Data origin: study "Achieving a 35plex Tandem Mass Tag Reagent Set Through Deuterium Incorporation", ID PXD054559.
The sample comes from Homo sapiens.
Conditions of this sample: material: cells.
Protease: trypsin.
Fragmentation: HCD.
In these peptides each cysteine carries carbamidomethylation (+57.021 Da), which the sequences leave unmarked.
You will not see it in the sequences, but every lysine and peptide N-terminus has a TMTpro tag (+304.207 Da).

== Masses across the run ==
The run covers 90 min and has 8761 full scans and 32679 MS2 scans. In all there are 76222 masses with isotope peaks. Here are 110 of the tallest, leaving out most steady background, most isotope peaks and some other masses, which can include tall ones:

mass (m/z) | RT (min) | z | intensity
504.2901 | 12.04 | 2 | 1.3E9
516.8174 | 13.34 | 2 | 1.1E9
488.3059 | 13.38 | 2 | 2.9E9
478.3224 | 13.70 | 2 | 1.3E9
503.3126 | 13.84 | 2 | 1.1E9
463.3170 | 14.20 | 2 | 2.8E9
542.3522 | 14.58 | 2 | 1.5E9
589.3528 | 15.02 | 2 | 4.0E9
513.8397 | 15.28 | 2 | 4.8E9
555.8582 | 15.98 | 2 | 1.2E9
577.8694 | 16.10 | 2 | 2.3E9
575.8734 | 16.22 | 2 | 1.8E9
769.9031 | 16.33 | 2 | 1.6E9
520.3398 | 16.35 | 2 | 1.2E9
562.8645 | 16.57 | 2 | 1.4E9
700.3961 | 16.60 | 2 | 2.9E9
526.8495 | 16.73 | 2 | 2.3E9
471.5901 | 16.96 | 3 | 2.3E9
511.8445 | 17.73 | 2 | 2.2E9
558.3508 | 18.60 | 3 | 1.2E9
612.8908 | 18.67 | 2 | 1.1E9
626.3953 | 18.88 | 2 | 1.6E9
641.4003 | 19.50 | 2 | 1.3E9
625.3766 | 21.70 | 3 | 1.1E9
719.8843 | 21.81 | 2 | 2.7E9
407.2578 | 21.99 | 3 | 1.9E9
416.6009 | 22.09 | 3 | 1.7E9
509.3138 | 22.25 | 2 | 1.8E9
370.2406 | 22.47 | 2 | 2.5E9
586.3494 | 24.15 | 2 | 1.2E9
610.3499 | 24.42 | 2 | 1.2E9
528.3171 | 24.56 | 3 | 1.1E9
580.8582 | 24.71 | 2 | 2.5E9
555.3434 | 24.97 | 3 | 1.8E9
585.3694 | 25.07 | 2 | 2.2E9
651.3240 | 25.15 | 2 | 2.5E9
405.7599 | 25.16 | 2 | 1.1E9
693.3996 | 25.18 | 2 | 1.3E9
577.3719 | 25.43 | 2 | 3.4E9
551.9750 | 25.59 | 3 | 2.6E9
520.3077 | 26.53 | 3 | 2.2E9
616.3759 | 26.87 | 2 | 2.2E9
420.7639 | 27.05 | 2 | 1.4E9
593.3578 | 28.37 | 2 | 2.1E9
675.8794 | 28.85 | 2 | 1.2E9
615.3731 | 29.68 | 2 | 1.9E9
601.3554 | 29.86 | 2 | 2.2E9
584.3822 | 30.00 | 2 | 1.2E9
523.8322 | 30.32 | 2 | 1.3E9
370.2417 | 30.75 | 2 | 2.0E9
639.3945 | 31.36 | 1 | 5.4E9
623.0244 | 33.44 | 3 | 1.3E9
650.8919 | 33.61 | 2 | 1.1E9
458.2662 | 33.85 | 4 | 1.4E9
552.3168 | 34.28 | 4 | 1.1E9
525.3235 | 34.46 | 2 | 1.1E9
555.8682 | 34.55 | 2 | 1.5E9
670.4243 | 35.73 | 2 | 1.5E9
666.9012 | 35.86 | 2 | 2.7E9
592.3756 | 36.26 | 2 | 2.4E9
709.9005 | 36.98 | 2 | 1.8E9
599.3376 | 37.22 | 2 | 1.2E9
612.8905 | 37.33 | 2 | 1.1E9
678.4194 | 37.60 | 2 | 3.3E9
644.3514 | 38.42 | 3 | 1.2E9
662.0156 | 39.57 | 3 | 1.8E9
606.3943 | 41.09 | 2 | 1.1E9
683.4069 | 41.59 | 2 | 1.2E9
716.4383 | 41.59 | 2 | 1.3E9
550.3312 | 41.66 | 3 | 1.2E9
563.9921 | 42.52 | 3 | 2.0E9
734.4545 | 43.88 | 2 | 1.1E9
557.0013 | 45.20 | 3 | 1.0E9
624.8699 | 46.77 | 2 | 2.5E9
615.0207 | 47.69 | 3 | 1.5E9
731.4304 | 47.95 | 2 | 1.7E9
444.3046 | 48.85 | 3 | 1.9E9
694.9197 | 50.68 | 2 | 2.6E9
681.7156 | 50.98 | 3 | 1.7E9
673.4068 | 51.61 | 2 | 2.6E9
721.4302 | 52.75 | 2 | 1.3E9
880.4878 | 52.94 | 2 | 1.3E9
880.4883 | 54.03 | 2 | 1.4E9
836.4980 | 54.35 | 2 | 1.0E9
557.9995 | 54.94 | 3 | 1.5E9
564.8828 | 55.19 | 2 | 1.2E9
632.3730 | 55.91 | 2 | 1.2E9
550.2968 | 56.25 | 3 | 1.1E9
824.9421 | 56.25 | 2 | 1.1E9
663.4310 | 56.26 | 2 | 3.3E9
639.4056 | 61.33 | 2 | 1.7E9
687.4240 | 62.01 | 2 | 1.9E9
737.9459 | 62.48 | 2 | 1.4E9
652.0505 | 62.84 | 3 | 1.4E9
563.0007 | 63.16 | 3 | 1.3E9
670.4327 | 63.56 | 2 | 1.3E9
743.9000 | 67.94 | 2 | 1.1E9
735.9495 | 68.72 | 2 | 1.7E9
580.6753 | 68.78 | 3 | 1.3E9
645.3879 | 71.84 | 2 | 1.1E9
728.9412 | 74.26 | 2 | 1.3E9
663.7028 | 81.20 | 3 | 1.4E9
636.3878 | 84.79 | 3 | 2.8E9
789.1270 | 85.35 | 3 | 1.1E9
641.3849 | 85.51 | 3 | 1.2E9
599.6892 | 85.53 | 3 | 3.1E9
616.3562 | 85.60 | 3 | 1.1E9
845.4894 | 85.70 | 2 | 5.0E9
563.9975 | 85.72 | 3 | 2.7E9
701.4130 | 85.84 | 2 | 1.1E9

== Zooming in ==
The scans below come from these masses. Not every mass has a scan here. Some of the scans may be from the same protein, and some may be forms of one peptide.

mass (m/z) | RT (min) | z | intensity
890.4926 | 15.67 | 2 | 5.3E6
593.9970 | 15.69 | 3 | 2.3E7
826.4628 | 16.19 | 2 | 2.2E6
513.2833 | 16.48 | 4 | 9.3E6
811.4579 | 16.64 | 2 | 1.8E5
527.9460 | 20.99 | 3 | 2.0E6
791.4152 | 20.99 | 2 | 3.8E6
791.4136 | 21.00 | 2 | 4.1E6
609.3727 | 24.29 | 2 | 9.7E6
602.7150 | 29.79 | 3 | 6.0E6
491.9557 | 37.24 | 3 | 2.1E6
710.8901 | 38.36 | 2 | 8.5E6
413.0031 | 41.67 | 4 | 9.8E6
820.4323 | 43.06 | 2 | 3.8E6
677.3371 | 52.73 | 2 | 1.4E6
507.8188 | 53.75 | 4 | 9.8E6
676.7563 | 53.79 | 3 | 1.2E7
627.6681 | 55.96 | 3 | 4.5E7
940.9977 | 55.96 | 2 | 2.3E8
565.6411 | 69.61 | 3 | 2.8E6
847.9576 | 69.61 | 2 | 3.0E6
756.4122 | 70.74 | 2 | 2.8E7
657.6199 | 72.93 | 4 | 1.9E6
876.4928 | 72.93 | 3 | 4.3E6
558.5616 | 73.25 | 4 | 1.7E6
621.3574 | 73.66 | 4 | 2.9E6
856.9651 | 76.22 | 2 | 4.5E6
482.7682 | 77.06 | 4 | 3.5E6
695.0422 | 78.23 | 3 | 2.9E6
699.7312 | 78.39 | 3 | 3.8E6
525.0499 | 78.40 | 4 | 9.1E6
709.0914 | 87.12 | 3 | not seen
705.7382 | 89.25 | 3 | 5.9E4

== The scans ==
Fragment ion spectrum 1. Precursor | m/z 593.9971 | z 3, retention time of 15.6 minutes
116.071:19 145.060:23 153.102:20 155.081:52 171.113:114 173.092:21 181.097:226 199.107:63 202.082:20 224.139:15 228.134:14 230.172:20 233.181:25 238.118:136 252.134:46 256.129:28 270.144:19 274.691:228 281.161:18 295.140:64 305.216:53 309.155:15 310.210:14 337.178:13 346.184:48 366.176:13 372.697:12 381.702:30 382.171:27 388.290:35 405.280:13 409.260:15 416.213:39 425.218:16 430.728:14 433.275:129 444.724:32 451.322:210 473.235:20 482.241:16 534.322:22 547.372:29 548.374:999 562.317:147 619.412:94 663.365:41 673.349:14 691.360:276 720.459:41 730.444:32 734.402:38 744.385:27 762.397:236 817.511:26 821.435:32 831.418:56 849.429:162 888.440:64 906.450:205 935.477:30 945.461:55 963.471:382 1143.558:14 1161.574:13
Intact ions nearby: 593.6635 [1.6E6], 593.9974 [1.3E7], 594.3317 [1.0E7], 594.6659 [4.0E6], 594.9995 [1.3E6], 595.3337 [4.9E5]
Best match: QEEASGGPTAPK
Match confidence: near certain, 99%
Could also be: none in contention
Source protein: Vasodilator-stimulated phosphoprotein (VASP, P50552)
Peak assignments: 548.374 y2, 963.471 b7, 691.360 b3, 762.397 b4, 274.691 y2^2, 181.097 int PT-H2O, 451.322 y1, 906.450 b6, 849.429 b5, 562.317 b2, 238.118 int GPT-H2O, 433.275 b1, 171.113 int PT-CO, 619.412 y3, 888.440 b6-H2O, 199.107 int PT, 831.418 b5-H2O, 945.461 b7-H2O, 305.216 intact tag, 155.081 int GP, 252.134 int PTA-H2O, 720.459 y4, 663.365 a3, 734.402 a4, 821.435 a5, 935.477 a7, 256.129 int GPT, 744.385 b4-H2O, 817.511 y5, 145.060 int SG, 534.322 a2, 173.092 int TA, 202.082 int SGG, 270.144 int PTA, 409.260 y5^2, 1143.558 b9-H2O, 310.210 y3^2, 673.349 b3-H2O, 405.280 a1, 1161.574 b9

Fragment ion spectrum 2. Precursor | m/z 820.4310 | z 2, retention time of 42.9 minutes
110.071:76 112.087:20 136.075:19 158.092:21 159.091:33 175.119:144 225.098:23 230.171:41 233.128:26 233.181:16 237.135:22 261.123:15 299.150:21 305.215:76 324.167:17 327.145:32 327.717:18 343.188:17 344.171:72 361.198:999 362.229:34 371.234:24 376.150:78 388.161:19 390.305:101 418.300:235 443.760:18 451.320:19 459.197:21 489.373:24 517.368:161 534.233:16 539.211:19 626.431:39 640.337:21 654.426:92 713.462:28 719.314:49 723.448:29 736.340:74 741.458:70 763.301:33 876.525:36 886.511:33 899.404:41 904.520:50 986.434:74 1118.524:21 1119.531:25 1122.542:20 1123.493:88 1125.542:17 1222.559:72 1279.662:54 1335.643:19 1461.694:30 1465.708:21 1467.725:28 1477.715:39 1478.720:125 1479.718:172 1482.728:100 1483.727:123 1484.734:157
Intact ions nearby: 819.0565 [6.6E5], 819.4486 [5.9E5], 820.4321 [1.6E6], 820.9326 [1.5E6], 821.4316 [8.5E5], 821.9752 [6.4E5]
Best match: LVHSYPYDWR
Match confidence: near certain, 99%
Could also be: none in contention
Source protein: Isoleucine--tRNA ligase, mitochondrial (IARS2, Q9NSE4)
Peak assignments: 361.198 y2, 418.300 b1, 517.368 b2, 175.119 y1, 390.305 a1, 654.426 b3, 1123.493 y8, 376.150 int PYD, 110.071 H immonium, 305.215 intact tag, 986.434 y7, 736.340 y5, 1222.559 y9, 344.171 y2-NH3, 741.458 b4, 1279.662 b8, 904.520 b5, 719.314 y5-NH3, 899.404 y6, 626.431 a3, 876.525 a5, 886.511 b5-H2O, 159.091 W immonium, 723.448 b4-H2O, 713.462 a4, 233.128 int YP-CO, 489.373 a2, 225.098 int HS, 237.135 int VH, 158.092 y1-NH3, 640.337 b8^2, 459.197 y3-NH3, 112.087 R-NH3 immonium, 388.161 int HSY, 136.075 Y immonium, 539.211 int YPYD, 443.760 b5-H2O^2, 324.167 int VHS, 343.188 y2-H2O, 261.123 int YP

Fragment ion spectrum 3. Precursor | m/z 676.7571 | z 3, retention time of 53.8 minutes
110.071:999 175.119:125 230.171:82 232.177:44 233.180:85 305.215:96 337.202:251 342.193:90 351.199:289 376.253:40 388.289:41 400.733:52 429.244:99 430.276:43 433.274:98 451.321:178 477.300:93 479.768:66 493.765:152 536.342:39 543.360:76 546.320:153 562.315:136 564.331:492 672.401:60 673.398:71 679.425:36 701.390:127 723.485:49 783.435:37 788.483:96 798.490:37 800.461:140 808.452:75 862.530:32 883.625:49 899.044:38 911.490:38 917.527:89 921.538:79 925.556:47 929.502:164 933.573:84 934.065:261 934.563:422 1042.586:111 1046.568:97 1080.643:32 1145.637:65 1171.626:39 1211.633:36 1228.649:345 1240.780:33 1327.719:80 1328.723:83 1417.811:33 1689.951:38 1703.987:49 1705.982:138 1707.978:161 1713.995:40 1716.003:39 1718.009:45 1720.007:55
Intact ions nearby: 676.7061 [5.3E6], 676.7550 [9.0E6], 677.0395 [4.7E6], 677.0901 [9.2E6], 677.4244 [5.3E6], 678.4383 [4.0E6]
Best match: QELLEEVKK
Match confidence: very likely, 90%
Could also be: none in contention
Source protein: Vasodilator-stimulated phosphoprotein (VASP, P50552)
Peak assignments: 451.321 y1, 562.315 b2, 433.274 b1, 1046.568 b6, 305.215 intact tag, 788.483 b4, 917.527 b5, 1145.637 b7, 883.625 y2, 798.490 y8^2, 1240.780 y5

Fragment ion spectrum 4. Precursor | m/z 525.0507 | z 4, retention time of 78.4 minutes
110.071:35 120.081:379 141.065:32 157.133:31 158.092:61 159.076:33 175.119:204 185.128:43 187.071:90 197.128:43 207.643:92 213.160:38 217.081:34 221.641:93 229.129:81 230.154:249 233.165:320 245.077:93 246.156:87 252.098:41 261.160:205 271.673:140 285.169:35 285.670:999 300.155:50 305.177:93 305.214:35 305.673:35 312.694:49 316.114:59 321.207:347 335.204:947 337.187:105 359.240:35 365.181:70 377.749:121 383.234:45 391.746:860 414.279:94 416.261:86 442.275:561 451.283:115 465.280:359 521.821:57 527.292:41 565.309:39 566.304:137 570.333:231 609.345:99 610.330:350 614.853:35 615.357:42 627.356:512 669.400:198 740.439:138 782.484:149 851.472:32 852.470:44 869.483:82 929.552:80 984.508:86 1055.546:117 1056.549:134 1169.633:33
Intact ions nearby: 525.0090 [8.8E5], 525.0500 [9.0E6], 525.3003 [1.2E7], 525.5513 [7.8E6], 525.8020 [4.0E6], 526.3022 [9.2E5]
Best match: HQVLFIADEIQT[Dehydrated]GLAR
Match confidence: very likely, 90%
Could also be: none in contention
Source protein: Ornithine aminotransferase, mitochondrial (OAT, P04181)
Peak assignments: 285.670 b2^2, 335.204 b3^2, 391.746 b4^2, 442.275 b1, 627.356 y6, 120.081 F immonium, 465.280 b5^2, 610.330 y6-NH3, 233.165 int LF-CO, 570.333 b2, 261.160 int LF, 175.119 y1, 669.400 b3, 782.484 b4, 740.439 y7, 1056.549 y10 isotope, 1055.546 y10, 609.345 y6-H2O, 414.279 a1, 221.641 b1^2, 245.077 int DE, 305.177 y6-H2O^2, 187.071 int AD, 246.156 y2, 984.508 y9, 416.261 y4, 869.483 y8, 229.129 y2-NH3, 929.552 b5, 158.092 y1-NH3, 316.114 int ADE, 521.821 b6^2, 300.155 int IAD, 383.234 b4-NH3^2, 185.128 int IA, 615.357 b8^2 isotope, 213.160 int VL, 305.214 intact tag, 359.240 y3, 305.673 y6-NH3^2, 110.071 H immonium, 614.853 b8^2, 217.081 int DE-CO, 159.076 int AD-CO, 851.472 y8-H2O, 141.065 int T[Dehydrated]G, 157.133 int IA-CO

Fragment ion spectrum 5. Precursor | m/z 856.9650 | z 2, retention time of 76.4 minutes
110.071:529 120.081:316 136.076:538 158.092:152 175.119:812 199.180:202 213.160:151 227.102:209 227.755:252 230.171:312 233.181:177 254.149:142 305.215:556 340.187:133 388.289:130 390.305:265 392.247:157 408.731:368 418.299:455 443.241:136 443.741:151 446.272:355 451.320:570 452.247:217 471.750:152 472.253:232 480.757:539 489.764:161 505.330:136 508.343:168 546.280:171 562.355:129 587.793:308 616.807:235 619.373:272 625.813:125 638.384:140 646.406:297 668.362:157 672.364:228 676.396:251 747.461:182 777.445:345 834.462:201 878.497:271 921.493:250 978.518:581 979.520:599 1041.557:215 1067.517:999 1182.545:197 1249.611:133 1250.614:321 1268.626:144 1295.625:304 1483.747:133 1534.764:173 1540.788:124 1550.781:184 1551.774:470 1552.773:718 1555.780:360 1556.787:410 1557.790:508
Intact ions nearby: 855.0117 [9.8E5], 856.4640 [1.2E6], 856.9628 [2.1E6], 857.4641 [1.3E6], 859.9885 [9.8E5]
Best match: ILDTMYPELSAR
Match confidence: near certain, 99%
Could also be: none in contention
Source protein: Little elongation complex subunit 1 (ICE1, Q9Y2F5)
Peak assignments: 1067.517 y9, 175.119 y1, 305.215 intact tag, 136.076 Y immonium, 418.299 b1, 446.272 y4, 1295.625 y11, 646.406 b3, 878.497 b5, 390.305 a1, 672.364 y6, 1041.557 b6, 1182.545 y10, 747.461 b4, 158.092 y1-NH3, 340.187 int PEL

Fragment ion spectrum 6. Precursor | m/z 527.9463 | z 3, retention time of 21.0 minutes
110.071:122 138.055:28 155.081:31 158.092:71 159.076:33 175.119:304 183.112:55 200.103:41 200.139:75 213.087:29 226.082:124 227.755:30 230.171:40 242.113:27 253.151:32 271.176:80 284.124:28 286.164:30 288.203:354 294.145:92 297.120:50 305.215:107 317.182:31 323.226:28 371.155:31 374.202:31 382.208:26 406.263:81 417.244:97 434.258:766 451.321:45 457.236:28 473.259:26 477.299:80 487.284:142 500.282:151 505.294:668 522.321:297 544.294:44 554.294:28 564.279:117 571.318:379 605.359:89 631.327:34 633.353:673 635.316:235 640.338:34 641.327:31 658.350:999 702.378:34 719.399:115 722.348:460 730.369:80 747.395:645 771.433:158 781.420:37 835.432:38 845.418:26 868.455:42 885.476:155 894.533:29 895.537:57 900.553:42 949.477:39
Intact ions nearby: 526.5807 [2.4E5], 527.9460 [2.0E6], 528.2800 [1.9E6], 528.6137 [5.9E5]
Best match: EAQNLSAM[Oxidation]EIR
Match confidence: near certain, 99%
Could also be: none in contention
Source protein: Isoleucine--tRNA ligase, mitochondrial (IARS2, Q9NSE4)
Peak assignments: 658.350 y6-CH4SO, 434.258 b1, 633.353 b3, 505.294 b2, 747.395 b4, 722.348 y6, 571.318 y5-CH4SO, 288.203 y2, 175.119 y1, 635.316 y5, 771.433 y7-CH4SO, 885.476 y8-CH4SO, 500.282 y4-CH4SO, 487.284 b2-H2O, 564.279 y4, 719.399 a4, 305.215 intact tag, 417.244 y3, 605.359 a3, 406.263 a1, 271.176 y2-NH3, 477.299 a2, 730.369 b4-NH3, 158.092 y1-NH3, 200.103 int AQ, 949.477 y8, 835.432 y7, 159.076 int SA

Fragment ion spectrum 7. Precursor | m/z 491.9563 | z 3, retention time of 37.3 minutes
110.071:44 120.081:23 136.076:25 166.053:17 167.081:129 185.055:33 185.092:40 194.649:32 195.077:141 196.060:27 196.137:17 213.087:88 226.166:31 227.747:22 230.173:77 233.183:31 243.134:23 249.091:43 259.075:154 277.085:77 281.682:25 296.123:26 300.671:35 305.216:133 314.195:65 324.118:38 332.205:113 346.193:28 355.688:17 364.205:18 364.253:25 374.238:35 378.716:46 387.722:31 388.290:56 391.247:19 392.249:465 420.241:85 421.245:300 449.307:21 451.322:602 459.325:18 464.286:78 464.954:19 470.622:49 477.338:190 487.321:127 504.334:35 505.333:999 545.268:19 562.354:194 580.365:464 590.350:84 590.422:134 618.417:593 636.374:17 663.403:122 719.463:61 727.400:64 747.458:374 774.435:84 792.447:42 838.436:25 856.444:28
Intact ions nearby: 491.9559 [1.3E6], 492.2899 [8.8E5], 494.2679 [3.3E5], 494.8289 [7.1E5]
Best match: SLLEM[Oxidation]EK
Match confidence: near certain, 98%
Could also be: none in contention
Source protein: Protein phosphatase 1 regulatory subunit 12A (PPP1R12A, O14974)
Peak assignments: 505.333 b2, 451.322 y1, 618.417 b3, 392.249 b1, 580.365 y2, 747.458 b4, 562.354 y2-H2O, 477.338 a2, 259.075 int EM[Oxidation]-H2O, 590.422 a3, 305.216 intact tag, 487.321 b2-H2O, 663.403 y3-CH4SO, 332.205 y3-CH4SO^2, 277.085 int EM[Oxidation], 727.400 y3, 719.463 a4, 470.622 precursor-CH4SO^3, 249.091 int EM[Oxidation]-CO, 792.447 y4-CH4SO, 226.166 y1^2, 856.444 y4, 281.682 y2-H2O^2, 364.253 a1, 838.436 y4-H2O, 243.134 int LE, 364.205 y3^2, 355.688 y3-NH3^2

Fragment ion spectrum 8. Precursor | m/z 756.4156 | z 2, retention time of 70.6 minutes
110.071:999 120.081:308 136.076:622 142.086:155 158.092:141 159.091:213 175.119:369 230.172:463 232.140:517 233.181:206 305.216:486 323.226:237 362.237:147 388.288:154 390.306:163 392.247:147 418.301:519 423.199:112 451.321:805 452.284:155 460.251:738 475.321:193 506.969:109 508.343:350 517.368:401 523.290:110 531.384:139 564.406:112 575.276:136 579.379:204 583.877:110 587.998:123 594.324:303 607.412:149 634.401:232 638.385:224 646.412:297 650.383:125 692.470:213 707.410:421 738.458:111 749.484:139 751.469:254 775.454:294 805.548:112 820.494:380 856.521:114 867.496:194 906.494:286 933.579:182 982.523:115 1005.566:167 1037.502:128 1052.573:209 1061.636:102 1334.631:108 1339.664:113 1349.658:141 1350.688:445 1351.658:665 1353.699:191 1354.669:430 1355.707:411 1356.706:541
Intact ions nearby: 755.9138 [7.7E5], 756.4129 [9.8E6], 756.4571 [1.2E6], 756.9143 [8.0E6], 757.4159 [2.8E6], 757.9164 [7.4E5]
Best match: GIYLWDVEGR
Match confidence: near certain, 99%
Could also be: none in contention
Source protein: Ornithine aminotransferase, mitochondrial (OAT, P04181)
Peak assignments: 460.251 y4, 136.076 Y immonium, 232.140 y2, 305.216 intact tag, 175.119 y1, 751.469 b4, 638.385 b3, 159.091 W immonium, 1052.573 b6, 475.321 b2, 362.237 b1, 158.092 y1-NH3, 575.276 y5, 1037.502 y8

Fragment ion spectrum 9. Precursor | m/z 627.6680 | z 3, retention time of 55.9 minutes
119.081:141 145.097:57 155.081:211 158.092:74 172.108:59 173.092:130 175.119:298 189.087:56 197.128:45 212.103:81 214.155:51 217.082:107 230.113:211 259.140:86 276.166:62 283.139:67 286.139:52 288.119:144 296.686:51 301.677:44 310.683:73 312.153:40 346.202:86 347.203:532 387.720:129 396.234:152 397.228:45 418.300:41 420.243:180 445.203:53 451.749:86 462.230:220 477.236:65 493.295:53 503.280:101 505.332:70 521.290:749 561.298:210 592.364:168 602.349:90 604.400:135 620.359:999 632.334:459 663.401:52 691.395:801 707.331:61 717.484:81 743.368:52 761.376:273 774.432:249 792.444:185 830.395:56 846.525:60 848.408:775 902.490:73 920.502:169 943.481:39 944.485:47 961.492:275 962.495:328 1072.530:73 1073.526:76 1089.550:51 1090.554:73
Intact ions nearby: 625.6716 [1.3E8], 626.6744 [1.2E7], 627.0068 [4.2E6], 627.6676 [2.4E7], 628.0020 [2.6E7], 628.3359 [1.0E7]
Best match: DTVATQLSEAVDATR
Match confidence: near certain, 99%
Could also be: none in contention
Source protein: Perilipin-3 (PLIN3, O60664)
Peak assignments: 620.359 b3, 691.395 b4, 848.408 y8, 521.290 b2, 347.203 y3, 632.334 y6, 962.495 y9 isotope, 175.119 y1, 961.492 y9, 761.376 y7, 774.432 b5-H2O, 462.230 y4, 155.081 int AT-H2O, 230.113 int TQ, 561.298 y5, 792.444 b5, 420.243 b1, 920.502 b6, 592.364 a3, 288.119 int SEA, 173.092 int AT, 217.082 int SE, 503.280 b2-H2O, 602.349 b3-H2O, 259.140 y2-NH3, 212.103 int TQ-H2O, 1073.526 y10-NH3 isotope, 158.092 y1-NH3, 902.490 b6-H2O, 1072.530 y10-NH3, 276.166 y2, 145.097 int AT-CO, 830.395 y8-H2O, 189.087 int SE-CO, 445.203 y4-NH3, 493.295 a2, 743.368 y7-H2O, 663.401 a4, 286.139 int AVD, 1089.550 y10, 943.481 y9-H2O

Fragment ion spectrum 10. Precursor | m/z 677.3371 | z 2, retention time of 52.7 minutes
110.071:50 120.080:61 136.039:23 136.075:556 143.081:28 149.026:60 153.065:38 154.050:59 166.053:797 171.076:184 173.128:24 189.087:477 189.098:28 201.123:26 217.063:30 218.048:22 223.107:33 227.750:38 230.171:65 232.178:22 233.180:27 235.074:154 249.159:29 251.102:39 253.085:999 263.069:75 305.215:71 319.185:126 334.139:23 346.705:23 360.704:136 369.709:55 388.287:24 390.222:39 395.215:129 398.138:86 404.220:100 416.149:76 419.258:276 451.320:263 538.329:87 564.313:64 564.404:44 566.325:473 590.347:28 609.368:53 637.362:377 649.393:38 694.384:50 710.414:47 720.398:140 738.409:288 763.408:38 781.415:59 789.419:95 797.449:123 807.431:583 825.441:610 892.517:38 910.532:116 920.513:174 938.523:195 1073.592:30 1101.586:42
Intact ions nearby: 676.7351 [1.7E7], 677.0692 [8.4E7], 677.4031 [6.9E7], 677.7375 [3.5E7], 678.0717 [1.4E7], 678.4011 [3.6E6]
Best match: not identified

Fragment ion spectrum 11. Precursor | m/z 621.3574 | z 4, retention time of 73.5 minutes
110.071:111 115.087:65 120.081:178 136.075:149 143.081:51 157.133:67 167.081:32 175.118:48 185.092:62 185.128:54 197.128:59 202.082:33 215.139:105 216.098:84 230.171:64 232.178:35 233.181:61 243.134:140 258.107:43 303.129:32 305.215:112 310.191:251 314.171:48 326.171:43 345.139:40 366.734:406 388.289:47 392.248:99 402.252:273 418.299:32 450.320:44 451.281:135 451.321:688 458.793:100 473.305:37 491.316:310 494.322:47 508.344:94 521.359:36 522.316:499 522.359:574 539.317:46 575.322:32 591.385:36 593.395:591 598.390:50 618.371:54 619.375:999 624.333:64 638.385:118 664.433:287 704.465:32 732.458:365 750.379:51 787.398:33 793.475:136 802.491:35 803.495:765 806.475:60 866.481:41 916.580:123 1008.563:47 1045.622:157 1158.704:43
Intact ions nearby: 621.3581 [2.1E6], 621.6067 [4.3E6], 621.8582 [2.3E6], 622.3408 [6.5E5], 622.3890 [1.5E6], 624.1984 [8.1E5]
Best match: SVQLAIEITTNSQEAAAK
Match confidence: near certain, 99%
Could also be: none in contention
Source protein: Major vault protein (MVP, Q14764)
Peak assignments: 619.375 b3, 803.495 b5, 451.321 y1, 593.395 y3, 522.359 y2, 732.458 b4, 491.316 b2, 664.433 y4, 1045.622 b7, 243.134 int IE, 793.475 y5, 916.580 b6, 305.215 intact tag, 215.139 int IT, 392.248 b1, 216.098 int TN, 157.133 int LA-CO, 115.087 int AA-CO, 197.128 int IT-H2O, 185.128 int LA, 143.081 int AA, 314.171 int AIE, 1008.563 y7, 1158.704 b8, 258.107 int QE, 345.139 int SQE, 473.305 b2-H2O, 591.385 a3, 202.082 int NS, 704.465 a4, 303.129 int TNS

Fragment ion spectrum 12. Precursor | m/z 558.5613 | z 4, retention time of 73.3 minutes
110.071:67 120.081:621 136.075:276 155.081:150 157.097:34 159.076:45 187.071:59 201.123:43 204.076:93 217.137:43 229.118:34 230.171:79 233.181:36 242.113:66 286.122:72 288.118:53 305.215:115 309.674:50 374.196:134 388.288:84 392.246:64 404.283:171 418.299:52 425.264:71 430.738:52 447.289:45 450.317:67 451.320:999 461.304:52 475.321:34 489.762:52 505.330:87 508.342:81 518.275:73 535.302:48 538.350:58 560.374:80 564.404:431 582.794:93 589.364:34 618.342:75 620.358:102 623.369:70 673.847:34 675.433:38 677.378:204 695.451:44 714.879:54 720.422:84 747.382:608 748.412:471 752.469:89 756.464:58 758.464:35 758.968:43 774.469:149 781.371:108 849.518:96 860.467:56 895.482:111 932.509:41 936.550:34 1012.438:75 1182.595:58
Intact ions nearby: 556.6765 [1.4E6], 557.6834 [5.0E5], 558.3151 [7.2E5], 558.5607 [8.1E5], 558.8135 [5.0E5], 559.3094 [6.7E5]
Best match: VTN[Deamidated]GAFTGEISPGMIK
Match confidence: near certain, 99%
Could also be: none in contention
Source protein: Triosephosphate isomerase (TPI1, P60174)
Peak assignments: 451.320 y1, 120.081 F immonium, 748.412 b5, 564.404 y2, 677.378 b4, 404.283 b1, 155.081 int PG, 305.215 intact tag, 895.482 b6, 620.358 b3, 849.518 y5, 752.469 y4, 505.330 b2, 720.422 a5, 286.122 int PGM, 425.264 y5^2, 242.113 int SPG, 187.071 int GE, 1182.595 b9, 288.118 int TGE, 159.076 int TG, 695.451 y3, 201.123 int IS, 936.550 y6

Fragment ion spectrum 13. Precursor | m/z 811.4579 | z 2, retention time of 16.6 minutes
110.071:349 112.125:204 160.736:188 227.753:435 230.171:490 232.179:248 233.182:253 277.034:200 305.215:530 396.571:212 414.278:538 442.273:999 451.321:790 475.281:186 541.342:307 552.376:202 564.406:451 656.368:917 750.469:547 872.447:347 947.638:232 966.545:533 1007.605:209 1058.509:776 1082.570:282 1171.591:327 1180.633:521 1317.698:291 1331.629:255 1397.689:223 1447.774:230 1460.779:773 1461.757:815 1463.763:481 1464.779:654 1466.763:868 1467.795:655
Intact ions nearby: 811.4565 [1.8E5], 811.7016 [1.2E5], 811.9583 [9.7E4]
Best match: HVDSEGEIK
Match confidence: near certain, 99%
Could also be: none in contention
Source protein: Biotin--protein ligase (HLCS, P50747)
Peak assignments: 442.273 b1, 656.368 b3, 451.321 y1, 1058.509 b7, 750.469 y4, 414.278 a1, 966.545 y6, 305.215 intact tag, 1180.633 y8, 564.406 y2, 110.071 H immonium, 872.447 b5, 1171.591 b8, 541.342 b2

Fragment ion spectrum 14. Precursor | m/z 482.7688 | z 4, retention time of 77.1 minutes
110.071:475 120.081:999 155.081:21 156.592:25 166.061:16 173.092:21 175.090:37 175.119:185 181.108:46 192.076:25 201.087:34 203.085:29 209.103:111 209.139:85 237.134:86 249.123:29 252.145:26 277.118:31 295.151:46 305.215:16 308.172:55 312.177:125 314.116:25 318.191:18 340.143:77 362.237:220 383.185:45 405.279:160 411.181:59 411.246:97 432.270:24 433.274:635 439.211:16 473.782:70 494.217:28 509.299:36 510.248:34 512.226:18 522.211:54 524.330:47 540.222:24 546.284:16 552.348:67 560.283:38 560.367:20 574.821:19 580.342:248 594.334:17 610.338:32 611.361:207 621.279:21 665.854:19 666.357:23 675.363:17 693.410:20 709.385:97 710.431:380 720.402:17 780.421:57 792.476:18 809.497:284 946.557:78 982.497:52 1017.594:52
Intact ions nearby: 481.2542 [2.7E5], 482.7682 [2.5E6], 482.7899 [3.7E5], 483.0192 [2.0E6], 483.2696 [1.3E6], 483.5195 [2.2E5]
Best match: GAFEAMAHVVSLVHR
Match confidence: near certain, 99%
Could also be: none in contention
Source protein: Dedicator of cytokinesis protein 6 (DOCK6, Q96HP0)
Peak assignments: 120.081 F immonium, 433.274 b2, 110.071 H immonium, 710.431 y6, 809.497 y7, 580.342 b3, 362.237 b1, 611.361 y5, 175.119 y1, 405.279 a2, 312.177 y2, 209.103 int AH, 411.246 y3, 709.385 b4, 237.134 int HV, 209.139 int HV-CO, 946.557 y8, 340.143 int MAH, 473.782 y8^2, 552.348 a3, 411.181 int AMAH, 780.421 b5, 308.172 int AHV, 1017.594 y9, 982.497 b7, 524.330 y4, 181.108 int AH-CO, 295.151 y2-NH3, 560.283 b8^2, 175.090 int AM-CO, 509.299 y9^2, 201.087 int EA, 610.338 y11^2, 277.118 int FE, 203.085 int AM, 249.123 int FE-CO, 156.592 y2^2, 666.357 y12-H2O^2 isotope, 173.092 int EA-CO, 693.410 y6-NH3, 574.821 y10^2, 665.854 y12-H2O^2, 792.476 y7-NH3, 594.334 y5-NH3, 439.211 int MAHV, 305.215 intact tag

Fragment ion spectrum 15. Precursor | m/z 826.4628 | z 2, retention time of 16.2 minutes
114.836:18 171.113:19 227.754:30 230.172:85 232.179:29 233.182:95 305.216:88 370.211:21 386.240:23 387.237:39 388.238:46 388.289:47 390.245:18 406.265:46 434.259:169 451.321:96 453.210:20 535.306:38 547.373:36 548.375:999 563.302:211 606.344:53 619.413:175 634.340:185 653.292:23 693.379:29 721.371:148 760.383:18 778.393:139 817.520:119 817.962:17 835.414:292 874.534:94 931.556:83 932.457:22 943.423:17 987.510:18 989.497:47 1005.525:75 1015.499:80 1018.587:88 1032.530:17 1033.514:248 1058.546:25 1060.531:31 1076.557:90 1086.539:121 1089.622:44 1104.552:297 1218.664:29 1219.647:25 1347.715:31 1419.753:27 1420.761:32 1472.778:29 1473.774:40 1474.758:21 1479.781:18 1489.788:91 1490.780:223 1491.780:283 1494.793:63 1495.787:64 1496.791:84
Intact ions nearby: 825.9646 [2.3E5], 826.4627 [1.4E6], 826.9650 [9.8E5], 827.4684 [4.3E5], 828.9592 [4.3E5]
Compared with scan 1, this peptide measures about 128.06 Da lighter. Shared peaks include that scan's y1, y2, y3 and y5. Moved by the same mass: scan 1's b2 to 434.259 (b1 here), b3 to 563.302 (b2 here), b4 to 634.340 (b3 here), b5 to 721.371 (b4 here), b6 to 778.393 (b5 here).
Best match: EEASGGPTAPK
Match confidence: near certain, 99%
Could also be: none in contention
Source protein: Vasodilator-stimulated phosphoprotein (VASP, P50552)
Peak assignments: 548.375 y2, 1104.552 b9, 835.414 b6, 1033.514 b8, 563.302 b2, 634.340 b3, 619.413 y3, 434.259 b1, 721.371 b4, 778.393 b5, 1086.539 b9-H2O, 817.520 y5, 451.321 y1, 874.534 y6, 1076.557 a9, 1018.587 y8, 305.216 intact tag, 931.556 y7, 1015.499 b8-H2O, 1005.525 a8, 606.344 a3, 406.265 a1, 1089.622 y9, 535.306 a2, 693.379 a4, 1218.664 y10, 760.383 b5-H2O

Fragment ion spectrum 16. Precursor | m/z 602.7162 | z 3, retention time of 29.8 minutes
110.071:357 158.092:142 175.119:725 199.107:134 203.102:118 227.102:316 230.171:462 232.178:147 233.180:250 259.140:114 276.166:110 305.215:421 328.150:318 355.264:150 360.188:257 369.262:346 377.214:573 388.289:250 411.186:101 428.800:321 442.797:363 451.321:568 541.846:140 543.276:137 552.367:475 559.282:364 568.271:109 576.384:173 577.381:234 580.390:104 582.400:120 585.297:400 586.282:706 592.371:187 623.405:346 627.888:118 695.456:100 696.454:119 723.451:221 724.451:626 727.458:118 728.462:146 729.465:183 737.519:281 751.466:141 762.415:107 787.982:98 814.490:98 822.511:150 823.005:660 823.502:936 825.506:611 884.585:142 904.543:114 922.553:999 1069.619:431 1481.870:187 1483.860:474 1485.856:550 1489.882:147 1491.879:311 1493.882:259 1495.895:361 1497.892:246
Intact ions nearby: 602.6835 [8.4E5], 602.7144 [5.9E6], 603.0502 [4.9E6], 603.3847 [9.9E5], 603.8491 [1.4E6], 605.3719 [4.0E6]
Best match: KFPTTATK
Match confidence: near certain, 99%
Could also be: none in contention
Source protein: Protein phosphatase 1 regulatory subunit 12A (PPP1R12A, O14974)
Peak assignments: 922.553 y6, 724.451 y4, 825.506 y5, 451.321 y1, 552.367 y2, 1069.619 y7, 305.215 intact tag, 442.797 b2^2, 369.262 b1^2, 623.405 y3, 737.519 b1, 592.371 b5^2, 884.585 b2, 541.846 b4^2, 627.888 b6^2, 904.543 y6-H2O

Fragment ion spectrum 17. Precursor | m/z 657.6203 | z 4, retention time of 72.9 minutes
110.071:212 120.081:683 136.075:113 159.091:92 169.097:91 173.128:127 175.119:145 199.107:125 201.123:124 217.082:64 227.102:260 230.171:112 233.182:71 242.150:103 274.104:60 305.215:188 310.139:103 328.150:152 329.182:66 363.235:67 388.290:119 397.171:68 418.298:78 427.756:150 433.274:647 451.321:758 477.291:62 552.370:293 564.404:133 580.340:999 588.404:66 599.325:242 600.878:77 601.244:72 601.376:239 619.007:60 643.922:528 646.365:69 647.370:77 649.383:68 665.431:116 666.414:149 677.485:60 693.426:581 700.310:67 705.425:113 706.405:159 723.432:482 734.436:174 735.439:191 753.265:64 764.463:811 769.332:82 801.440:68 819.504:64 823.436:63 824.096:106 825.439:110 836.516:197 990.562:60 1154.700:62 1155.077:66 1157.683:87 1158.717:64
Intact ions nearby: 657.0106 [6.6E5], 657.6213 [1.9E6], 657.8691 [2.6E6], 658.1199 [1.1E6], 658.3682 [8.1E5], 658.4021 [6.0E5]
Best match: QFIAPETSEGVSLQLGNTK
Match confidence: near certain, 99%
Could also be: none in contention
Source protein: D-glucuronyl C5-epimerase (GLCE, O94923)
Peak assignments: 580.340 b2, 764.463 b4, 451.321 y1, 120.081 F immonium, 433.274 b1, 693.426 b3, 723.432 y4, 552.370 y2, 227.102 int PE, 836.516 y5, 305.215 intact tag, 706.405 y4-NH3, 328.150 int PET, 666.414 y3, 173.128 int SL-CO, 199.107 int PE-CO, 201.123 int SL, 665.431 a3, 705.425 y4-H2O, 242.150 int LQ, 310.139 int PET-H2O, 169.097 int AP, 601.244 int PETSEG, 649.383 y3-NH3, 329.182 int SLQ, 217.082 int SE, 274.104 int SEG, 990.562 b6

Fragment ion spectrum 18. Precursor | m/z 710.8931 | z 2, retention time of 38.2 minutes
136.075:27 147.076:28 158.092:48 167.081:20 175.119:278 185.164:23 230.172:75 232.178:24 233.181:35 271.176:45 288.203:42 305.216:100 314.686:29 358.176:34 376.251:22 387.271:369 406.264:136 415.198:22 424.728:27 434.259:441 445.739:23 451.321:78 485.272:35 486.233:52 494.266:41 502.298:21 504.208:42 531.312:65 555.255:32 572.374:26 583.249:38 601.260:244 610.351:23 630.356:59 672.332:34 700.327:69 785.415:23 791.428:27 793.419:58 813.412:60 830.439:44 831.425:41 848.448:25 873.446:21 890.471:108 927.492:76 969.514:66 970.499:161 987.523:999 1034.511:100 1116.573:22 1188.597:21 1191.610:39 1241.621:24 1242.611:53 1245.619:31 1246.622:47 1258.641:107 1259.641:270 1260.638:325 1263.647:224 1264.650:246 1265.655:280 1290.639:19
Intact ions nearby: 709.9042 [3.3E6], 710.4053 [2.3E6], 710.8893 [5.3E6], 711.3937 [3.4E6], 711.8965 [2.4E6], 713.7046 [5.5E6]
Best match: EPPYGADVLR
Match confidence: near certain, 99%
Could also be: none in contention
Source protein: Isoleucine--tRNA ligase, mitochondrial (IARS2, Q9NSE4)
Peak assignments: 987.523 y9, 434.259 b1, 387.271 y3, 175.119 y1, 601.260 int PPYGAD, 970.499 y9-NH3, 406.264 a1, 890.471 y8, 1034.511 b7, 305.216 intact tag, 969.514 y9-H2O, 531.312 b2, 630.356 y6, 793.419 y7, 486.233 int PPYGA, 158.092 y1-NH3, 271.176 y2-NH3, 830.439 b5-H2O, 504.208 int PYGAD, 288.203 y2, 494.266 y9^2, 485.272 y4-NH3, 358.176 int PPY, 136.075 Y immonium, 791.428 b4, 848.448 b5, 445.739 y8^2, 610.351 b3-H2O, 415.198 int PPYG, 502.298 y4, 873.446 y8-NH3

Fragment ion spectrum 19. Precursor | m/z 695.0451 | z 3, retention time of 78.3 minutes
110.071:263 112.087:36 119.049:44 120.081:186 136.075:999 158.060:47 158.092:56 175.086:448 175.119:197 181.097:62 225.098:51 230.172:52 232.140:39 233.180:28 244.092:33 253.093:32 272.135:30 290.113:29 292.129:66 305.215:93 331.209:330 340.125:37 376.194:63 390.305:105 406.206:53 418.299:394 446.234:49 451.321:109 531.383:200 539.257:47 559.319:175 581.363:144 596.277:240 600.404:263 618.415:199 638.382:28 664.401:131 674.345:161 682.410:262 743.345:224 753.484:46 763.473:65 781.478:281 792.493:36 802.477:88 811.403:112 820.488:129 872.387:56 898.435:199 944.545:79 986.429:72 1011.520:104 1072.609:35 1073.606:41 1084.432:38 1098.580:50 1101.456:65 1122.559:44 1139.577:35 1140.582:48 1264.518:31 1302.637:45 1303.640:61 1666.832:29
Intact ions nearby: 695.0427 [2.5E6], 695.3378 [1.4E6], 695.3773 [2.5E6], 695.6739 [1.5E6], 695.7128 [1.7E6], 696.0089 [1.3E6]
Best match: IYTVYQLSHDIDVGR
Match confidence: near certain, 99%
Could also be: none in contention
Source protein: tRNA (32-2'-O)-methyltransferase regulator THADA (THADA, Q6YHU6)
Peak assignments: 136.075 Y immonium, 418.299 b1, 331.209 y3, 781.478 b4, 110.071 H immonium, 682.410 b3, 898.435 y8, 175.119 y1, 559.319 y5, 674.345 y6, 581.363 b2, 664.401 b3-H2O, 811.403 y7, 390.305 a1, 1011.520 y9, 305.215 intact tag, 944.545 b5, 292.129 int YQ, 763.473 b4-H2O, 1303.640 y11 isotope, 158.092 y1-NH3, 406.206 y7^2, 225.098 int SH, 446.234 y4, 1140.582 y10 isotope, 753.484 a4, 1302.637 y11, 1122.559 y10-NH3, 232.140 y2, 340.125 int SHD, 112.087 R-NH3 immonium, 1139.577 y10, 253.093 int HD

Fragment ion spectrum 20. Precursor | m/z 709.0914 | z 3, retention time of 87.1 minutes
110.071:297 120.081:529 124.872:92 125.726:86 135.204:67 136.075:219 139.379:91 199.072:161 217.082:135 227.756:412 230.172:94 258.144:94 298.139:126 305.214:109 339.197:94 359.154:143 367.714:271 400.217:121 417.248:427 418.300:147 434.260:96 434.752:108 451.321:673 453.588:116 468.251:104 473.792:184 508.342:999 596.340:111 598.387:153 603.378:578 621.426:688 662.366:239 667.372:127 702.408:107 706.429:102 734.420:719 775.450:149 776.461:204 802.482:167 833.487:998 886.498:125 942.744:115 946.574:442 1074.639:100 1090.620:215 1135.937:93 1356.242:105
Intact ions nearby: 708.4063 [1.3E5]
Best match: LGQMVLSGVDTVLGK
Match confidence: near certain, 99%
Could also be: none in contention
Source protein: Perilipin-3 (PLIN3, O60664)
Peak assignments: 508.342 y2, 833.487 b5, 734.420 b4, 621.426 y3, 451.321 y1, 603.378 b3, 946.574 b6, 1090.620 b8, 199.072 int DT-H2O, 418.300 b1, 359.154 int SGVD, 217.082 int DT, 305.214 intact tag, 706.429 a4, 258.144 int LSG

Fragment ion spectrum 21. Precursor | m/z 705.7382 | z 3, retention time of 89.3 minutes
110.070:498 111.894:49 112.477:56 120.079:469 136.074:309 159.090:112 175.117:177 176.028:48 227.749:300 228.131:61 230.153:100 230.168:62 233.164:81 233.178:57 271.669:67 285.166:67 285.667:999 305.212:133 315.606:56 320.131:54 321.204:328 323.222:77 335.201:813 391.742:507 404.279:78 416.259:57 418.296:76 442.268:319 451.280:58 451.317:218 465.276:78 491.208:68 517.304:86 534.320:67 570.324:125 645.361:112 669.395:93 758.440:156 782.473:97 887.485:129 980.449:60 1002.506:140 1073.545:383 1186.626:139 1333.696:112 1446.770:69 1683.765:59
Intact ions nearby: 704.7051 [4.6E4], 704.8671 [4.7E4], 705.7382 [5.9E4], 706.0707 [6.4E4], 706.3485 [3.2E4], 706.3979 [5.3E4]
Against scan 4, this peptide measures about 18.02 Da heavier. Shared peaks include scan 4's b2^2, b3, b3^2, b4, b4^2, b5^2, y1 and y4. Shifted by that mass: that scan's y6 to 645.361, y7 to 758.440, y8 to 887.485, y9 to 1002.506, y10 to 1073.545.
Best match: HQVLFIADEIQTGLAR
Match confidence: near certain, 99%
Could also be: none in contention
Source protein: Ornithine aminotransferase, mitochondrial (OAT, P04181)
Peak assignments: 285.667 b2^2, 335.201 b3^2, 391.742 b4^2, 110.070 H immonium, 120.079 F immonium, 1073.545 y10, 442.268 b1, 175.117 y1, 758.440 y7, 1002.506 y9, 1186.626 y11, 305.212 intact tag, 887.485 y8, 570.324 b2, 645.361 y6, 1333.696 y12, 782.473 b4, 669.395 b3, 517.304 y5, 465.276 b5^2, 1446.770 y13, 228.131 int QV, 416.259 y4

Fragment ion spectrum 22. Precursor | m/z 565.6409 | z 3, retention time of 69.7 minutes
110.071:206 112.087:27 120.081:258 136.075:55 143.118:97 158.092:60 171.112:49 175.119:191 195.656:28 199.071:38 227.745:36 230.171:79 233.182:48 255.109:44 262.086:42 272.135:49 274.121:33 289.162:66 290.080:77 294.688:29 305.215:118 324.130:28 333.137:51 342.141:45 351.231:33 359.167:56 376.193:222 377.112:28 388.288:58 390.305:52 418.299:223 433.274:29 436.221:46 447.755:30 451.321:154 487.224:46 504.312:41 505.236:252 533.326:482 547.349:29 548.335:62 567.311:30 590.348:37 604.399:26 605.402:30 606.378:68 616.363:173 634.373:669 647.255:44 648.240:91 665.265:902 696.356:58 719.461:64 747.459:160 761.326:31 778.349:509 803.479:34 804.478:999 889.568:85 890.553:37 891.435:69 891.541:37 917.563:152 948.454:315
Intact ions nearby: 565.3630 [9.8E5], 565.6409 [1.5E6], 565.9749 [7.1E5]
Best match: IDTLGLLCESNR
Match confidence: near certain, 99%
Could also be: none in contention
Source protein: tRNA (32-2'-O)-methyltransferase regulator THADA (THADA, Q6YHU6)
Peak assignments: 804.478 b5, 665.265 y5, 634.373 b3, 778.349 y6, 533.326 b2, 948.454 y8, 505.236 y4, 418.299 b1, 376.193 y3, 175.119 y1, 616.363 b3-H2O, 747.459 b4, 917.563 b6, 305.215 intact tag, 143.118 int LG-CO, 648.240 y5-NH3, 889.568 a6, 290.080 int CE, 891.435 y7, 606.378 a3, 289.162 y2, 719.461 a4, 158.092 y1-NH3, 359.167 y3-NH3, 390.305 a1, 333.137 y5^2, 171.112 int LG, 272.135 y2-NH3, 487.224 y4-H2O, 647.255 y5-H2O, 262.086 int CE-CO, 274.121 int LC, 761.326 y6-NH3, 377.112 int CES, 324.130 y5-H2O^2, 112.087 R-NH3 immonium

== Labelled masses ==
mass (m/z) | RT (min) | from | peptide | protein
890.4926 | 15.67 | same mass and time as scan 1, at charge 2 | QEEASGGPTAPK | VASP
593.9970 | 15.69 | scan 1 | QEEASGGPTAPK | VASP
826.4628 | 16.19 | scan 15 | EEASGGPTAPK | VASP
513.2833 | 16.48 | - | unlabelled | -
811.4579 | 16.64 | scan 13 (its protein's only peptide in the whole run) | HVDSEGEIK | HLCS (rests on one peptide)
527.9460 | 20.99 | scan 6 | EAQNLSAM[Oxidation]EIR | IARS2
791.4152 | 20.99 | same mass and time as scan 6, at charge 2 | EAQNLSAM[Oxidation]EIR | IARS2
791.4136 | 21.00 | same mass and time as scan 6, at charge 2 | EAQNLSAM[Oxidation]EIR | IARS2
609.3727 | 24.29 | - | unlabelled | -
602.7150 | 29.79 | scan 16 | KFPTTATK | PPP1R12A
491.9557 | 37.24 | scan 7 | SLLEM[Oxidation]EK | PPP1R12A
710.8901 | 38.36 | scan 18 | EPPYGADVLR | IARS2
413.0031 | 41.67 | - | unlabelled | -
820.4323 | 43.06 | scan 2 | LVHSYPYDWR | IARS2
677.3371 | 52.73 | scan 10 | unlabelled | -
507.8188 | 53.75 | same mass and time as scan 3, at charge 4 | QELLEEVKK | VASP
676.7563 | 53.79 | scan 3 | QELLEEVKK | VASP
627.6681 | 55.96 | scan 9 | DTVATQLSEAVDATR | PLIN3
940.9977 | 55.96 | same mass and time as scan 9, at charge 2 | DTVATQLSEAVDATR | PLIN3
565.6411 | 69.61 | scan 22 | IDTLGLLCESNR | THADA
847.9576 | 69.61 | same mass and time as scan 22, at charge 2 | IDTLGLLCESNR | THADA
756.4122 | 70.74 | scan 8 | GIYLWDVEGR | OAT
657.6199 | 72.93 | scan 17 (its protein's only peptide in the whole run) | QFIAPETSEGVSLQLGNTK | GLCE (rests on one peptide)
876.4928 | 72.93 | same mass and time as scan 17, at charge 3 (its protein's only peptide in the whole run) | QFIAPETSEGVSLQLGNTK | GLCE (rests on one peptide)
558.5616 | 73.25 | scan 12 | VTN[Deamidated]GAFTGEISPGMIK | TPI1
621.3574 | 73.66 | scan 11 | SVQLAIEITTNSQEAAAK | MVP
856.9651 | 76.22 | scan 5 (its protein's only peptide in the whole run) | ILDTMYPELSAR | ICE1 (rests on one peptide)
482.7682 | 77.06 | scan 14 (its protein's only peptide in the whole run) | GAFEAMAHVVSLVHR | DOCK6 (rests on one peptide)
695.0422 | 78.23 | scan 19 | IYTVYQLSHDIDVGR | THADA
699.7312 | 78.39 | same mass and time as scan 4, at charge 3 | HQVLFIADEIQT[Dehydrated]GLAR | OAT
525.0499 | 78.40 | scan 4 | HQVLFIADEIQT[Dehydrated]GLAR | OAT
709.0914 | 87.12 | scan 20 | LGQMVLSGVDTVLGK | PLIN3
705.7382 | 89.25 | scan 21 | HQVLFIADEIQTGLAR | OAT

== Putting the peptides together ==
- Scans 1, 3 and 15: 3 peptides of Vasodilator-stimulated phosphoprotein (VASP, P50552). These scans cover residues 241-252 and 349-357 of its 380 residues.
- Scans 2, 6 and 18: 3 peptides of Isoleucine--tRNA ligase, mitochondrial (IARS2, Q9NSE4). These scans cover residues 171-181, 459-468 and 688-697 of its 1012 residues.
- Scans 4, 8 and 21: 2 peptides of Ornithine aminotransferase, mitochondrial (OAT, P04181). These scans cover residues 67-76 and 256-271 of its 439 residues.
- Scans 7 and 16: 2 peptides of Protein phosphatase 1 regulatory subunit 12A (PPP1R12A, O14974). These scans cover residues 413-420 and 978-984 of its 1030 residues.
- Scans 9 and 20: 2 peptides of Perilipin-3 (PLIN3, O60664). These scans cover residues 141-155 and 181-195 of its 434 residues.
- Scans 19 and 22: 2 peptides of tRNA (32-2'-O)-methyltransferase regulator THADA (THADA, Q6YHU6). These scans cover residues 639-650 and 773-787 of its 1953 residues.